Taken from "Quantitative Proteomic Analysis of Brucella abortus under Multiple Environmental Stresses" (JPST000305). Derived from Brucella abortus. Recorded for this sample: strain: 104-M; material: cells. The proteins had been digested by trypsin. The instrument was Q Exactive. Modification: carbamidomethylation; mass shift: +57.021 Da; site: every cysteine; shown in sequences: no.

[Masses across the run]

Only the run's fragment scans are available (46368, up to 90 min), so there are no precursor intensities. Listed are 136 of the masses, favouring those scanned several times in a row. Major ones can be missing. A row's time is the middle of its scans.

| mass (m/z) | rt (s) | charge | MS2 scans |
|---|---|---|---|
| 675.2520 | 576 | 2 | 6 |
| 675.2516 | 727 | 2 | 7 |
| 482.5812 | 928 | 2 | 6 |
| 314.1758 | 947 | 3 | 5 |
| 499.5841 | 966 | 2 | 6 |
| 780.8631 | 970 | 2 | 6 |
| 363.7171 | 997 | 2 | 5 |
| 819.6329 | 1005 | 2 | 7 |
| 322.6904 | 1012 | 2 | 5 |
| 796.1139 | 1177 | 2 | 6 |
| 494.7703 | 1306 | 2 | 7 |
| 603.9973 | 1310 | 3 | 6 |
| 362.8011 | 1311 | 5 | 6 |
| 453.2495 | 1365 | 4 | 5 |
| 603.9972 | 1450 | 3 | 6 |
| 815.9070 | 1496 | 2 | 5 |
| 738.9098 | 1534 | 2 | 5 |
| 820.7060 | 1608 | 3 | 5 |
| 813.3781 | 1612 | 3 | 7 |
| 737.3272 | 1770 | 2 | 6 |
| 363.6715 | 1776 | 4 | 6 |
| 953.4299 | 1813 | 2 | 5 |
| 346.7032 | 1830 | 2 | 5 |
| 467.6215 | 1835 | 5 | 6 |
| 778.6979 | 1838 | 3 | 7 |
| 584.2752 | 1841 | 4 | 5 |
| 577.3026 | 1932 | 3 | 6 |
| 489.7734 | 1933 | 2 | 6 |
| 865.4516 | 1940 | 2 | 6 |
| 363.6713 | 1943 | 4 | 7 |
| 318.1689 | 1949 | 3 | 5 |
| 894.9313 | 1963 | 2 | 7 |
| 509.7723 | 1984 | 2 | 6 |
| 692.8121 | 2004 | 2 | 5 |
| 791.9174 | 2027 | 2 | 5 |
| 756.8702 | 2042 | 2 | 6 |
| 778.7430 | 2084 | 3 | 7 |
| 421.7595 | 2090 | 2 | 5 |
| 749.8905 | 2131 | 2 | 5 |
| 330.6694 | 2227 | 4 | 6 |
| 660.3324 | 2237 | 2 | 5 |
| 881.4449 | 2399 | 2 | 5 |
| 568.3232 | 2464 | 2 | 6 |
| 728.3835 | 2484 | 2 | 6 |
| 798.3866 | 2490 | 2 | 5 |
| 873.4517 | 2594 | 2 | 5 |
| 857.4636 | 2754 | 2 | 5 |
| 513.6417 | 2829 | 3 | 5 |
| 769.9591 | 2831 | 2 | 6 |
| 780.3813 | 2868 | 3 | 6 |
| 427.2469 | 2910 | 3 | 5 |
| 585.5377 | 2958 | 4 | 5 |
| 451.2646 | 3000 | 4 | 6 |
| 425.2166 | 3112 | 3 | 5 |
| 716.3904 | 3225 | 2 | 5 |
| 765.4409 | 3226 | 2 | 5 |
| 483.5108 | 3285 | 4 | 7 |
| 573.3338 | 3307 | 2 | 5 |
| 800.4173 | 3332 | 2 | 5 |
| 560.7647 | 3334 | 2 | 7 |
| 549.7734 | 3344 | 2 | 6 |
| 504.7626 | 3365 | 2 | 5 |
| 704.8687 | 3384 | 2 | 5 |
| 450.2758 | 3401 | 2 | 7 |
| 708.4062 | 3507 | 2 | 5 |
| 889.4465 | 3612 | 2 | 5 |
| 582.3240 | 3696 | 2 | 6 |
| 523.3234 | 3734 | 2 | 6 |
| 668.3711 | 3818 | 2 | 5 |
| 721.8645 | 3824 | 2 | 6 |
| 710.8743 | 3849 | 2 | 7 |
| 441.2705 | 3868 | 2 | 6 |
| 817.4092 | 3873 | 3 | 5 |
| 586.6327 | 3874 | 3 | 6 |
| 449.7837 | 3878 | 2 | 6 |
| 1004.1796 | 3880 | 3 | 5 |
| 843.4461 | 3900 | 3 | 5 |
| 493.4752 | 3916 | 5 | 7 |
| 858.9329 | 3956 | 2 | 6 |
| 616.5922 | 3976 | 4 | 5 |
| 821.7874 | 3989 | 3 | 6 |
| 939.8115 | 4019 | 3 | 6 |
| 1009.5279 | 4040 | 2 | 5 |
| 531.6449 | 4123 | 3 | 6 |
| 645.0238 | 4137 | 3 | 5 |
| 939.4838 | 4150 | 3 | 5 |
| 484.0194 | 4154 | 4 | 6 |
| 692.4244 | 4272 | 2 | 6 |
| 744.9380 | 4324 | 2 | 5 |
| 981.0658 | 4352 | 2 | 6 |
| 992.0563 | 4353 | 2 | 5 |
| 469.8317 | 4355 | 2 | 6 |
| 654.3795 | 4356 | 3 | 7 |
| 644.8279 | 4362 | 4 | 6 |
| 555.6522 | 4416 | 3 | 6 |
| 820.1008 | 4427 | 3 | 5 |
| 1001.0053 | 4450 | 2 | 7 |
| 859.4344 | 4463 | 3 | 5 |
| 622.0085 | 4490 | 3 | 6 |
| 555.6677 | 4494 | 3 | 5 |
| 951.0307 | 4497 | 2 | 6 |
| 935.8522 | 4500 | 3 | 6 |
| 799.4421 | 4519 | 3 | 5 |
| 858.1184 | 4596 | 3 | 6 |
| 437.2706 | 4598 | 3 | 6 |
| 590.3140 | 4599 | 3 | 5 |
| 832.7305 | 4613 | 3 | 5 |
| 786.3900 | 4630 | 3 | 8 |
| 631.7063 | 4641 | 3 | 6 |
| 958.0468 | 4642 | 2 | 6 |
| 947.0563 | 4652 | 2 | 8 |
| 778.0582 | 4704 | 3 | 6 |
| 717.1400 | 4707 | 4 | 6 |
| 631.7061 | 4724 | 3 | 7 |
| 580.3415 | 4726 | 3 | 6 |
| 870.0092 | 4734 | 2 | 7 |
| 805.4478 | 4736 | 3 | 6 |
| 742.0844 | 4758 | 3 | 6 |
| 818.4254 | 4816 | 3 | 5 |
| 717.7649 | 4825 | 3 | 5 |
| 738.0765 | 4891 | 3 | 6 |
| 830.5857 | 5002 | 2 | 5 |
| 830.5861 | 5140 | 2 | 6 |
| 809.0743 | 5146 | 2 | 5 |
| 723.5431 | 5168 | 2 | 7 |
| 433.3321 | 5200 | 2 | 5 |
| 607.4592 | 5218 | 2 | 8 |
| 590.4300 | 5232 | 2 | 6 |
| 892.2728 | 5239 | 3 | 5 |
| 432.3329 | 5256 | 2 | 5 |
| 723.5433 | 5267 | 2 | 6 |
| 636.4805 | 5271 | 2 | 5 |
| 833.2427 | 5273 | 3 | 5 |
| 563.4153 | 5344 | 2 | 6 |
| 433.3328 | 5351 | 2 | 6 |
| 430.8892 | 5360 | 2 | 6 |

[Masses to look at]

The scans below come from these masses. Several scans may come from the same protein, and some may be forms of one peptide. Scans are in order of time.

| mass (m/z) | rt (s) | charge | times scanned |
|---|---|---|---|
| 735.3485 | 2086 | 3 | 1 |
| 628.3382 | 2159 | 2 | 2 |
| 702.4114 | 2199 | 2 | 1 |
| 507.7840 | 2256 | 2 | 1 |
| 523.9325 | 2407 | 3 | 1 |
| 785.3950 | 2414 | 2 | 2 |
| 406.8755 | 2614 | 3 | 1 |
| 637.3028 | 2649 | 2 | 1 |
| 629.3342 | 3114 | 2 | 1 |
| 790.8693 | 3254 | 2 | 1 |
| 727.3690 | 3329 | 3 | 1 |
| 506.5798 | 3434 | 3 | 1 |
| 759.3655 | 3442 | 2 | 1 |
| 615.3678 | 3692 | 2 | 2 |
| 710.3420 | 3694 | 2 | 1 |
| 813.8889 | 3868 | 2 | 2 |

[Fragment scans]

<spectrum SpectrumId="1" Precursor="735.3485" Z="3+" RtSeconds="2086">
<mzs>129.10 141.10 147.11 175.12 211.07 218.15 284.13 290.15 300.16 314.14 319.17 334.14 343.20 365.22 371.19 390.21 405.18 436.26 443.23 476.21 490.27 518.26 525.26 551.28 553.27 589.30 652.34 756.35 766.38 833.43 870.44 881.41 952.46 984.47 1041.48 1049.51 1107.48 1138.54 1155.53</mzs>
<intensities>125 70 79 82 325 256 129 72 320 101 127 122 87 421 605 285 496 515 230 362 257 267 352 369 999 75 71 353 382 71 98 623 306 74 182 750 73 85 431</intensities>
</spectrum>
Peptide call: KQGEPSEIDGNPADNVYASGR [0.99]
Peaks accounted for:
* 175.12 = y1
* 284.13 = GEP internal
* 314.14 = EPS internal
* 319.17 = y3
* 390.21 = y4
* 443.23 = b4
* 525.26 = y10++
* 553.27 = y5
* 652.34 = y6
* 756.35 = b7
* 766.38 = y7
* 881.41 = y8
* 952.46 = y9
* 984.47 = b9
* 1041.48 = b10
* 1049.51 = y10
* 1155.53 = b11

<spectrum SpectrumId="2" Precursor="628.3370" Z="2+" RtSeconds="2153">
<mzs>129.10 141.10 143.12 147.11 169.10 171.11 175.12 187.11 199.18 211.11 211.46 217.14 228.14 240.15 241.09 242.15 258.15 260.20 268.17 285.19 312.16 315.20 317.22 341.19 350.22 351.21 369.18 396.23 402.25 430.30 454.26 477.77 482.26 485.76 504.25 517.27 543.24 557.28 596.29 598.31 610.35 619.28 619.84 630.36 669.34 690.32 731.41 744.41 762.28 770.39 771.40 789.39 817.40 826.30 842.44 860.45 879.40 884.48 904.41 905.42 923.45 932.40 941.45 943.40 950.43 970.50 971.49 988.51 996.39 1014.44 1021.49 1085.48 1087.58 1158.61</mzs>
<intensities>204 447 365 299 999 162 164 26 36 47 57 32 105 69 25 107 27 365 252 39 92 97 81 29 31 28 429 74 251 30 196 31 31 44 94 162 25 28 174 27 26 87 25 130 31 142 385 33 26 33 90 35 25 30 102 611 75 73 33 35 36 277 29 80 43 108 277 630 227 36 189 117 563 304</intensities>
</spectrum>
Peptide call: PAVQETIDQVR [0.99]
Peaks accounted for:
* 141.10 = a2
* 143.12 = AV-CO internal
* 169.10 = b2
* 171.11 = AV internal
* 175.12 = y1
* 228.14 = VQ internal
* 268.17 = b3
* 396.23 = b4
* 402.25 = y3
* 485.76 = y8-H2O++
* 517.27 = y4
* 630.36 = y5
* 731.41 = y6
* 842.44 = y7-H2O
* 860.45 = y7
* 970.50 = y8-H2O
* 971.49 = y8-NH3
* 988.51 = y8
* 1087.58 = y9
* 1158.61 = y10

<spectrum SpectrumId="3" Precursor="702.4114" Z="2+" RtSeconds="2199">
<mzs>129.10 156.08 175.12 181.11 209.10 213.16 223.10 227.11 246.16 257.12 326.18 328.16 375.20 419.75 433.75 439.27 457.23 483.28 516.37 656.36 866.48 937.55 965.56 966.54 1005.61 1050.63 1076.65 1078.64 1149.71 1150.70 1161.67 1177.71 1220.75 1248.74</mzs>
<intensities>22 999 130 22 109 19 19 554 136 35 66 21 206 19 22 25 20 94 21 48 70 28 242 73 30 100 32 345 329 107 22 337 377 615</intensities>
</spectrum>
Peptide call: AANAATRPIVLVAH [0.99]
Peaks accounted for:
* 156.08 = y1
* 209.10 = y2-H2O
* 213.16 = IV internal
* 227.11 = y2
* 257.12 = b3
* 326.18 = y3
* 328.16 = b4
* 433.75 = b9++
* 439.27 = y4
* 483.28 = b10++
* 656.36 = b7
* 866.48 = b9
* 937.55 = a10
* 965.56 = b10
* 1005.61 = y9
* 1076.65 = y10
* 1078.64 = b11
* 1149.71 = a12
* 1177.71 = b12
* 1220.75 = a13
* 1248.74 = b13

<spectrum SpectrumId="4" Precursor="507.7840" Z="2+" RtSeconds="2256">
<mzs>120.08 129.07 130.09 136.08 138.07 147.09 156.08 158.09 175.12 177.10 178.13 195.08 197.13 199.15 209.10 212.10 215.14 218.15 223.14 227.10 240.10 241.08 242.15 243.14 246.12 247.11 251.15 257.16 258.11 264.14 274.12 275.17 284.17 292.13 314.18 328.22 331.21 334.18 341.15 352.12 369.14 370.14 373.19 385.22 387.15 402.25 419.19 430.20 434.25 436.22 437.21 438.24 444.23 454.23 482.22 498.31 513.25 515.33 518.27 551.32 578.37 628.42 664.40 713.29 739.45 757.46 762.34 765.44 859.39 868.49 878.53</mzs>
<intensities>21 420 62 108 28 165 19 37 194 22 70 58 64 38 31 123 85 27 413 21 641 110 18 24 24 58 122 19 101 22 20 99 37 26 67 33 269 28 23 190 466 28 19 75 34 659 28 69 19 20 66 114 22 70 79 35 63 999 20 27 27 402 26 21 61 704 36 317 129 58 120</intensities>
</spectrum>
Peptide call: EQEILAGVR [0.99]
Peaks accounted for:
* 158.09 = y1-NH3
* 175.12 = y1
* 215.14 = EI-CO internal
* 240.10 = b2-H2O
* 241.08 = b2-NH3
* 242.15 = LAG internal
* 243.14 = EI internal
* 257.16 = y2-NH3
* 258.11 = b2
* 314.18 = y3-NH3
* 331.21 = y3
* 369.14 = b3-H2O
* 385.22 = y4-NH3
* 387.15 = b3
* 402.25 = y4
* 434.25 = y8-H2O++
* 482.22 = b4-H2O
* 498.31 = y5-NH3
* 515.33 = y5
* 628.42 = y6
* 739.45 = y7-H2O
* 757.46 = y7
* 868.49 = y8-NH3
Further peaks fit a co-eluting peptide: HITLLYGAK, 2+, precursor 508.30. Ions: y2 218.15, b2 251.15, y3 275.17, y4 438.24, y5 551.32, b5 578.37, y6 664.40

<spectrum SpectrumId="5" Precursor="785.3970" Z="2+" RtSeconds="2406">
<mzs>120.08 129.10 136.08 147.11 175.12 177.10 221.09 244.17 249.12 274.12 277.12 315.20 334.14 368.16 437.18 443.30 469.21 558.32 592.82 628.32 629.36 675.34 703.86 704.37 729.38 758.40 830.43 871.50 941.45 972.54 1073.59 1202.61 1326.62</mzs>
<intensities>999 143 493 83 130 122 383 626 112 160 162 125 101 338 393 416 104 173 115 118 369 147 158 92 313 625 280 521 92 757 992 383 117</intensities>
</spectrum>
Peptide call: YGFETTIEADKAPK [0.99]
Peaks accounted for:
* 120.08 = imm. F
* 129.10 = y1-H2O
* 136.08 = imm. Y
* 147.11 = y1
* 221.09 = b2
* 244.17 = y2
* 249.12 = FE-CO internal
* 277.12 = FE internal
* 315.20 = y3
* 334.14 = GFE internal
* 368.16 = b3
* 443.30 = y4
* 558.32 = y5
* 592.82 = y11-H2O++
* 629.36 = y6
* 675.34 = y12++
* 703.86 = y13++
* 758.40 = y7
* 871.50 = y8
* 972.54 = y9
* 1073.59 = y10
* 1202.61 = y11
* 1326.62 = b12

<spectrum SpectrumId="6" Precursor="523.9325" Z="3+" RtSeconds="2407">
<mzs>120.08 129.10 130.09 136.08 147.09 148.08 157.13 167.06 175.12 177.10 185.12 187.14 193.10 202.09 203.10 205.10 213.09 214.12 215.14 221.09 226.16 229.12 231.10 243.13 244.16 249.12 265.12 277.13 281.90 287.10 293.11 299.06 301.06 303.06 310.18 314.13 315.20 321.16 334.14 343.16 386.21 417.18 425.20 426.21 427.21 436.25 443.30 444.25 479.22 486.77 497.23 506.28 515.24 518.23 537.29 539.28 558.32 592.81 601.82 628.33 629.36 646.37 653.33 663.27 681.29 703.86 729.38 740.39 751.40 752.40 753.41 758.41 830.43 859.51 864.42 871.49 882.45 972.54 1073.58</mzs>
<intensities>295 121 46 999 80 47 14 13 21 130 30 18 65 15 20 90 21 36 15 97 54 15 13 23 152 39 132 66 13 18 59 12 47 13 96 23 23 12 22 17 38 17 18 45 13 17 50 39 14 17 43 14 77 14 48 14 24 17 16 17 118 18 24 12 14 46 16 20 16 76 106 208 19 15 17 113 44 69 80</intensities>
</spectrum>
The same neutral mass as scan 5, in a different charge state and at about the same time. The peaks in common include that scan's y4, y5, y6, y7, y8, y9, y10 and y13++.
Peptide call: YGFETTIEADKAPK [0.99]
Peaks accounted for:
* 120.08 = imm. F
* 129.10 = y1-H2O
* 130.09 = y1-NH3
* 136.08 = imm. Y
* 177.10 = GF-CO internal
* 187.14 = TI-CO internal
* 193.10 = a2
* 203.10 = TT internal
* 205.10 = GF internal
* 213.09 = ET-H2O internal
* 215.14 = TI internal
* 221.09 = b2
* 226.16 = y2-H2O
* 231.10 = ET internal
* 243.13 = IE internal
* 244.16 = y2
* 315.20 = y3
* 334.14 = GFE internal
* 386.21 = ADKA internal
* 436.25 = y8++
* 443.30 = y4
* 486.77 = y9++
* 537.29 = y10++
* 558.32 = y5
* 592.81 = y11-H2O++
* 601.82 = y11++
* 629.36 = y6
* 681.29 = b6-H2O
* 703.86 = y13++
* 740.39 = y7-H2O
* 758.41 = y7
* 871.49 = y8
* 972.54 = y9
* 1073.58 = y10

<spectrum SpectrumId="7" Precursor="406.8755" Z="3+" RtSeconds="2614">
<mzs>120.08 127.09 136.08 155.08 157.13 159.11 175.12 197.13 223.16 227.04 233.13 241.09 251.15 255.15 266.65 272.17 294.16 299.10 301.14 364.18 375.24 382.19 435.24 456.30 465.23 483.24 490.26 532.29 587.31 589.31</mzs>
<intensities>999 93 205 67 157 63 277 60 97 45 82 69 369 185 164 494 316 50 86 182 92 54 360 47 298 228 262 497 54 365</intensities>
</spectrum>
Peptide call: HLMTFGPYPR [0.99]
Peaks accounted for:
* 120.08 = imm. F
* 127.09 = GP-CO internal
* 136.08 = imm. Y
* 155.08 = GP internal
* 175.12 = y1
* 223.16 = a2
* 251.15 = b2
* 255.15 = y2-NH3
* 266.65 = y4++
* 272.17 = y2
* 364.18 = b3-H2O
* 382.19 = b3
* 435.24 = y3
* 465.23 = b4-H2O
* 483.24 = b4
* 532.29 = y4
* 589.31 = y5

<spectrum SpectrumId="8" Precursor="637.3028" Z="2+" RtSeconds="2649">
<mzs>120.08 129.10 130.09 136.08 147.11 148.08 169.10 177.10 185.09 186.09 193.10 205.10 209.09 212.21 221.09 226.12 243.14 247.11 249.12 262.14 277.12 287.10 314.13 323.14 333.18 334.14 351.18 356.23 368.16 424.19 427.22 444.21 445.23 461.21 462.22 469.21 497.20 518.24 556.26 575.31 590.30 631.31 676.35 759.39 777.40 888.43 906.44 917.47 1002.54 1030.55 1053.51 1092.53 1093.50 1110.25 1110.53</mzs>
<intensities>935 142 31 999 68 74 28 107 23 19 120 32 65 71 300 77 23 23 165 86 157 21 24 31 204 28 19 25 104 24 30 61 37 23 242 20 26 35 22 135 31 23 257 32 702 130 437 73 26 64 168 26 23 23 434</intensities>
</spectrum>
Compared with scan 6, this peptide measures about 296.18 Da lighter. The peaks in common include that scan's b2. Shifted by that mass: scan 6's y4 to 147.11 (y1 here), y5 to 262.14 (y2 here), y6 to 333.18 (y3 here), y7 to 462.22 (y4 here), y8 to 575.31 (y5 here).
Peptide call: YGFETTIEADK [0.99]
Peaks accounted for:
* 120.08 = imm. F
* 129.10 = y1-H2O
* 130.09 = y1-NH3
* 136.08 = imm. Y
* 147.11 = y1
* 177.10 = GF-CO internal
* 193.10 = a2
* 205.10 = GF internal
* 221.09 = b2
* 249.12 = FE-CO internal
* 262.14 = y2
* 277.12 = FE internal
* 333.18 = y3
* 334.14 = GFE internal
* 368.16 = b3
* 444.21 = y4-H2O
* 445.23 = ETTI internal
* 462.22 = y4
* 469.21 = a4
* 497.20 = b4
* 575.31 = y5
* 676.35 = y6
* 759.39 = y7-H2O
* 777.40 = y7
* 888.43 = y8-H2O
* 906.44 = y8
* 1053.51 = y9
* 1092.53 = y10-H2O
* 1093.50 = y10-NH3
* 1110.53 = y10

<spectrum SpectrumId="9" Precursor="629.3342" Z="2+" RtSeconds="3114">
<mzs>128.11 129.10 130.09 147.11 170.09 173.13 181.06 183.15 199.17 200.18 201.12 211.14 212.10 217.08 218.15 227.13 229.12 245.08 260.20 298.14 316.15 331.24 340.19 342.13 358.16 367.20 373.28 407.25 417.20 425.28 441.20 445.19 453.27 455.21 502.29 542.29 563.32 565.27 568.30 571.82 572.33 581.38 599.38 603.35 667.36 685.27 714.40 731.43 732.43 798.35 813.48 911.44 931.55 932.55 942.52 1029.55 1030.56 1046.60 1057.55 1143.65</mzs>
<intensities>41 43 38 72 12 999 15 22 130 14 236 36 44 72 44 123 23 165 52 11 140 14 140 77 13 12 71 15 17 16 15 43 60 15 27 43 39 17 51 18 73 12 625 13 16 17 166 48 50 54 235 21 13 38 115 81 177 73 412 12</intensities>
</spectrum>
Peptide call: SLDEVDPELLK [0.99]
Peaks accounted for:
* 129.10 = y1-H2O
* 130.09 = y1-NH3
* 147.11 = y1
* 173.13 = a2
* 201.12 = b2
* 217.08 = DE-CO internal
* 229.12 = LD internal
* 245.08 = DE internal
* 260.20 = y2
* 298.14 = b3-H2O
* 316.15 = b3
* 340.19 = PEL internal
* 342.13 = DPE internal
* 358.16 = LDE internal
* 373.28 = y3
* 407.25 = y7++
* 417.20 = a4
* 441.20 = EVDP internal
* 445.19 = b4
* 453.27 = PELL internal
* 455.21 = DPEL internal
* 581.38 = y5-H2O
* 599.38 = y5
* 714.40 = y6
* 813.48 = y7
* 942.52 = y8
* 1057.55 = y9

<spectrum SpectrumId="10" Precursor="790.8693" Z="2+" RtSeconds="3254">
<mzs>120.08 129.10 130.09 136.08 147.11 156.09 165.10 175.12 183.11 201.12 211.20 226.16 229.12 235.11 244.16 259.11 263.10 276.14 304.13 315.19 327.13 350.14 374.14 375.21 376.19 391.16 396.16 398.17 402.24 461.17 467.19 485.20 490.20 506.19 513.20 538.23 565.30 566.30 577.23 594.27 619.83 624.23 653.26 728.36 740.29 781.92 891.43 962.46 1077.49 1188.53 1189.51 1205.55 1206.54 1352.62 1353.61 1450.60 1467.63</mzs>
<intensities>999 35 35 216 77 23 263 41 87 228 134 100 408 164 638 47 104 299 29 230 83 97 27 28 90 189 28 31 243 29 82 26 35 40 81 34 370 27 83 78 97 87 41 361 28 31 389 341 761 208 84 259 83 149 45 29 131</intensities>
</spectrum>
Peptide call: IDFQDAYYYSAPK [0.99]
Peaks accounted for:
* 120.08 = imm. F
* 129.10 = y1-H2O
* 130.09 = y1-NH3
* 136.08 = imm. Y
* 147.11 = y1
* 201.12 = a2
* 226.16 = y2-H2O
* 229.12 = b2
* 235.11 = AY internal
* 263.10 = DF internal
* 276.14 = FQ internal
* 327.13 = YY internal
* 350.14 = DAY internal
* 376.19 = b3
* 391.16 = DFQ internal
* 398.17 = AYY internal
* 402.24 = y4
* 485.20 = YYSA internal
* 490.20 = YYY internal
* 506.19 = DFQD internal
* 513.20 = DAYY internal
* 565.30 = y5
* 594.27 = y10-H2O++
* 728.36 = y6
* 891.43 = y7
* 962.46 = y8
* 1077.49 = y9
* 1188.53 = y10-NH3
* 1205.55 = y10
* 1352.62 = y11
* 1467.63 = y12

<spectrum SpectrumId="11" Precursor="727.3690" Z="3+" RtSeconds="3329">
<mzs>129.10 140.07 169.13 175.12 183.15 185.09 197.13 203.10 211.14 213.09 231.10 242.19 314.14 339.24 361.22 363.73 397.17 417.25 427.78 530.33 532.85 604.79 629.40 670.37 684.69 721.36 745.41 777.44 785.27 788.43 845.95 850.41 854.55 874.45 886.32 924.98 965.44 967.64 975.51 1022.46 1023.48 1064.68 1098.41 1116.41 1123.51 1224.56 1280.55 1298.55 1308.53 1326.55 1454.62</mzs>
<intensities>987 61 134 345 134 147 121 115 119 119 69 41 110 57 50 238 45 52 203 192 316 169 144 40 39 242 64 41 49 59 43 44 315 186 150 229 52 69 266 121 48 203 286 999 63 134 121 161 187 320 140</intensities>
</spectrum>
Peptide call: none found

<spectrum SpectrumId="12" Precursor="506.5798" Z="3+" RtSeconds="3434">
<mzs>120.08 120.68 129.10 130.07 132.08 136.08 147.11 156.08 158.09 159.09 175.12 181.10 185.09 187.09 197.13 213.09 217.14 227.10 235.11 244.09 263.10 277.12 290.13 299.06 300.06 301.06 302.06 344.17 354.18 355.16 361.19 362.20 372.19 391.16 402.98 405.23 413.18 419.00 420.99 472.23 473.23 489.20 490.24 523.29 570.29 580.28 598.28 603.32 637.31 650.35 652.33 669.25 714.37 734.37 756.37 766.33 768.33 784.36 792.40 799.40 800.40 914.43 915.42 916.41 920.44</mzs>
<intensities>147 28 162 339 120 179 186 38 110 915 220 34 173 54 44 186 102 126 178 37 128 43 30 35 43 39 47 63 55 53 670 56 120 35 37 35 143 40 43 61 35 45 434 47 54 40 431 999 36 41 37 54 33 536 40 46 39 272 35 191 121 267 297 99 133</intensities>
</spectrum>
Peptide call: KNEPEWMLEWR [0.99]
Peaks accounted for:
* 158.09 = y1-NH3
* 159.09 = imm. W
* 175.12 = y1
* 227.10 = EP internal
* 244.09 = NE internal
* 344.17 = y2-NH3
* 354.18 = b3-H2O
* 355.16 = b3-NH3
* 361.19 = y2
* 372.19 = b3
* 413.18 = PEW internal
* 472.23 = y3-H2O
* 490.24 = y3
* 580.28 = b5-H2O
* 598.28 = b5
* 603.32 = y4
* 734.37 = y5
* 756.37 = a6
* 784.36 = b6
* 915.42 = b7
* 920.44 = y6

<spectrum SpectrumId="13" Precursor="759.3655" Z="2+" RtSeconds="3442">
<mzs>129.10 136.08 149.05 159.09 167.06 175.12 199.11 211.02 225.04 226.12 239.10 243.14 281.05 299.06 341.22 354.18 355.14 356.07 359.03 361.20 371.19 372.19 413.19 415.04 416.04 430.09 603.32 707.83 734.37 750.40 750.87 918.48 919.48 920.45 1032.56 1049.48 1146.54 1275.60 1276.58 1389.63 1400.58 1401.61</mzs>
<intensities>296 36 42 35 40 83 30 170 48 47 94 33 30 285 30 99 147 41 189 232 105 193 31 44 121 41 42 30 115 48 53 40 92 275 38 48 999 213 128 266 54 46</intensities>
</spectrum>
The same neutral mass as scan 12, in a different charge state and at about the same time. Recurring here: that scan's b3, y1, y2, y4, y5 and y6.
Peptide call: KNEPEWMLEWR [0.99]
Peaks accounted for:
* 159.09 = imm. W
* 175.12 = y1
* 226.12 = b2-NH3
* 243.14 = LE internal
* 354.18 = b3-H2O
* 361.20 = y2
* 372.19 = b3
* 413.19 = PEW internal
* 603.32 = y4
* 734.37 = y5
* 920.45 = y6
* 1049.48 = y7
* 1146.54 = y8
* 1275.60 = y9
* 1389.63 = y10

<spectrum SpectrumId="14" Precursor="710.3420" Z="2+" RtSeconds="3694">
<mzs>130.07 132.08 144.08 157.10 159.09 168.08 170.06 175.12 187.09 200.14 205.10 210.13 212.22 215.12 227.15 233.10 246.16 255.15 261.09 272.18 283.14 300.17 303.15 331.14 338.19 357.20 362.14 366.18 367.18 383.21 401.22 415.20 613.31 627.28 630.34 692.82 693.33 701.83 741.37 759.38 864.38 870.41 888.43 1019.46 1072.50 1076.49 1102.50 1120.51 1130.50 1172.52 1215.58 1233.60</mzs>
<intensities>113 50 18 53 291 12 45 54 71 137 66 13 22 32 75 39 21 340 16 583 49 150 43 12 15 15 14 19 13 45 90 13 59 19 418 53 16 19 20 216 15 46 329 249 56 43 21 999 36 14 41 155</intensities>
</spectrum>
Peptide call: WLTMEEPTWAR [0.99]
Peaks accounted for:
* 159.09 = imm. W
* 175.12 = y1
* 205.10 = TM-CO internal
* 233.10 = TM internal
* 246.16 = y2
* 261.09 = ME internal
* 272.18 = a2
* 300.17 = b2
* 362.14 = TME internal
* 383.21 = b3-H2O
* 401.22 = b3
* 613.31 = y5-NH3
* 630.34 = y5
* 701.83 = p-NH3++
* 741.37 = y6-H2O
* 759.38 = y6
* 870.41 = y7-H2O
* 888.43 = y7
* 1019.46 = y8
* 1102.50 = y9-H2O
* 1120.51 = y9
* 1215.58 = y10-H2O
* 1233.60 = y10

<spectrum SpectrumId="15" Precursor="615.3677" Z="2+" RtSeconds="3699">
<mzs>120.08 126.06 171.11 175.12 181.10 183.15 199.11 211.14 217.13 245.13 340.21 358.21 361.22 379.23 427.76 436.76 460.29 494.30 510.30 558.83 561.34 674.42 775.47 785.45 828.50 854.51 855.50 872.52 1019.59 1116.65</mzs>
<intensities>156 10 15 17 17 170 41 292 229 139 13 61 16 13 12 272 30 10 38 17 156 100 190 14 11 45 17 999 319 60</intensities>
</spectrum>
Peptide call: LPFPTITVVSR [0.99]
Peaks accounted for:
* 120.08 = imm. F
* 171.11 = PT-CO internal
* 175.12 = y1
* 181.10 = PT-H2O internal
* 183.15 = a2
* 199.11 = PT internal
* 211.14 = b2
* 217.13 = PF-CO internal
* 245.13 = PF internal
* 340.21 = b3-H2O
* 358.21 = b3
* 361.22 = y3
* 379.23 = y7-H2O++
* 427.76 = y8-H2O++
* 436.76 = y8++
* 460.29 = y4
* 510.30 = y9++
* 558.83 = y10++
* 561.34 = y5
* 674.42 = y6
* 775.47 = y7
* 854.51 = y8-H2O
* 855.50 = y8-NH3
* 872.52 = y8
* 1019.59 = y9
* 1116.65 = y10

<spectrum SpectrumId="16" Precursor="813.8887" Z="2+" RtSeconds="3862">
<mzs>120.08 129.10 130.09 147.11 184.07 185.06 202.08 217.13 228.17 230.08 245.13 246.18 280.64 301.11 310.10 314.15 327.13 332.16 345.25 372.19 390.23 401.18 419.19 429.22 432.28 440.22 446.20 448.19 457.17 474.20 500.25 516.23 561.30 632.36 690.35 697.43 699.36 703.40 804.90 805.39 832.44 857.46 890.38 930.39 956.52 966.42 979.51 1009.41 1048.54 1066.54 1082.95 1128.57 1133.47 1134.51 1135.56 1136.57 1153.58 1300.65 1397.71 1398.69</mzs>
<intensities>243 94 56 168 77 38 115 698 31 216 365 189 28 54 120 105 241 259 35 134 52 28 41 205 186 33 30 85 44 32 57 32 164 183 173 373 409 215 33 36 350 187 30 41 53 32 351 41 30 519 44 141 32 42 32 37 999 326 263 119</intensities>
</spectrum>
Peptide call: NDPFSSFEAAESVVK [0.99]
Peaks accounted for:
* 120.08 = imm. F
* 129.10 = y1-H2O
* 130.09 = y1-NH3
* 147.11 = y1
* 202.08 = a2
* 217.13 = PF-CO internal
* 228.17 = y2-H2O
* 230.08 = b2
* 245.13 = PF internal
* 246.18 = y2
* 310.10 = b3-NH3
* 327.13 = b3
* 345.25 = y3
* 419.19 = PFSS internal
* 432.28 = y4
* 446.20 = a4
* 457.17 = b4-NH3
* 474.20 = b4
* 632.36 = y6
* 690.35 = y13-H2O++
* 699.36 = y13++
* 703.40 = y7
* 832.44 = y8
* 979.51 = y9
* 1048.54 = y10-H2O
* 1066.54 = y10
* 1135.56 = y11-H2O
* 1153.58 = y11
* 1300.65 = y12
* 1397.71 = y13

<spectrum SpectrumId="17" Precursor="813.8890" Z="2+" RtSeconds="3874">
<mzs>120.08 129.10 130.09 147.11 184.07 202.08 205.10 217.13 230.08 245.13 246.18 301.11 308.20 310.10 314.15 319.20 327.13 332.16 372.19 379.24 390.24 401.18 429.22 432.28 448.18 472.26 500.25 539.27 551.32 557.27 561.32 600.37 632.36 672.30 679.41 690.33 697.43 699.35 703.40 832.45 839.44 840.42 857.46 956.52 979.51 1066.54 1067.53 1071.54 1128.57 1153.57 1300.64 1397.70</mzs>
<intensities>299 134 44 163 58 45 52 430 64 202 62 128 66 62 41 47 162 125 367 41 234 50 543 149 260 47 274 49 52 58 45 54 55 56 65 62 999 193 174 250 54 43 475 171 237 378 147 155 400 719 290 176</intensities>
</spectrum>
Same precursor as scan 16 and at about the same time. Shared peaks include scan 16's y7, y8, y9, y10, y11, y12, y13 and y13++.
Peptide call: NDPFSSFEAAESVVK [0.99]
Peaks accounted for:
* 120.08 = imm. F
* 129.10 = y1-H2O
* 130.09 = y1-NH3
* 147.11 = y1
* 202.08 = a2
* 230.08 = b2
* 246.18 = y2
* 310.10 = b3-NH3
* 314.15 = PFS-H2O internal
* 327.13 = b3
* 332.16 = PFS internal
* 432.28 = y4
* 561.32 = y5
* 632.36 = y6
* 699.35 = y13++
* 703.40 = y7
* 832.45 = y8
* 979.51 = y9
* 1066.54 = y10
* 1153.57 = y11
* 1300.64 = y12
* 1397.70 = y13

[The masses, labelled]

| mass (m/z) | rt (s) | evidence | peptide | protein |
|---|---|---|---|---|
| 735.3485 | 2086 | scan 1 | KQGEPSEIDGNPADNVYASGR | Fe-S cluster assembly protein SufB (Q57DI0) |
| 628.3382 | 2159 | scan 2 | PAVQETIDQVR | Fe-S cluster assembly protein SufB (Q57DI0) |
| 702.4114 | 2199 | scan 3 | AANAATRPIVLVAH | Serine hydrolase family protein (Q57DR0) |
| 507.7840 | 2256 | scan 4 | EQEILAGVR | Fe-S cluster assembly protein SufB (Q57DI0) |
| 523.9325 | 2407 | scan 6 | YGFETTIEADKAPK | Fe-S cluster assembly protein SufB (Q57DI0) |
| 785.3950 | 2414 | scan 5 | YGFETTIEADKAPK | Fe-S cluster assembly protein SufB (Q57DI0) |
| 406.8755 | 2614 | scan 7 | HLMTFGPYPR | Serine hydrolase family protein (Q57DR0) |
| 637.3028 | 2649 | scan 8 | YGFETTIEADK | Fe-S cluster assembly protein SufB (Q57DI0) |
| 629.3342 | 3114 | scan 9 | SLDEVDPELLK | Fe-S cluster assembly protein SufB (Q57DI0) |
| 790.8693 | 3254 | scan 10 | IDFQDAYYYSAPK | Fe-S cluster assembly protein SufB (Q57DI0) |
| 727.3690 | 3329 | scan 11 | unknown | - |
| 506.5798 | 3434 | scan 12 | KNEPEWMLEWR | Fe-S cluster assembly protein SufB (Q57DI0) |
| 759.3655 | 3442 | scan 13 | KNEPEWMLEWR | Fe-S cluster assembly protein SufB (Q57DI0) |
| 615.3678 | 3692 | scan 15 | LPFPTITVVSR | Serine hydrolase family protein (Q57DR0) |
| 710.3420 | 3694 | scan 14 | WLTMEEPTWAR | Fe-S cluster assembly protein SufB (Q57DI0) |
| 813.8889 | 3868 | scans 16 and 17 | NDPFSSFEAAESVVK | Serine hydrolase family protein (Q57DR0) |

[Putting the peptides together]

- Scans 1, 2, 4, 5, 6, 8, 9, 10, 12, 13 and 14: 9 peptides of Fe-S cluster assembly protein SufB (BruAb1_0940, Q57DI0). These scans cover residues 2-12, 21-34, 48-58, 65-75, 81-93, 100-110 and 121-150 of its 507 residues.
- Scans 3, 7, 15, 16 and 17: 4 peptides of Serine hydrolase family protein (BruAb1_0858, Q57DR0). These scans cover residues 56-69, 107-116 and 119-144 of its 188 residues.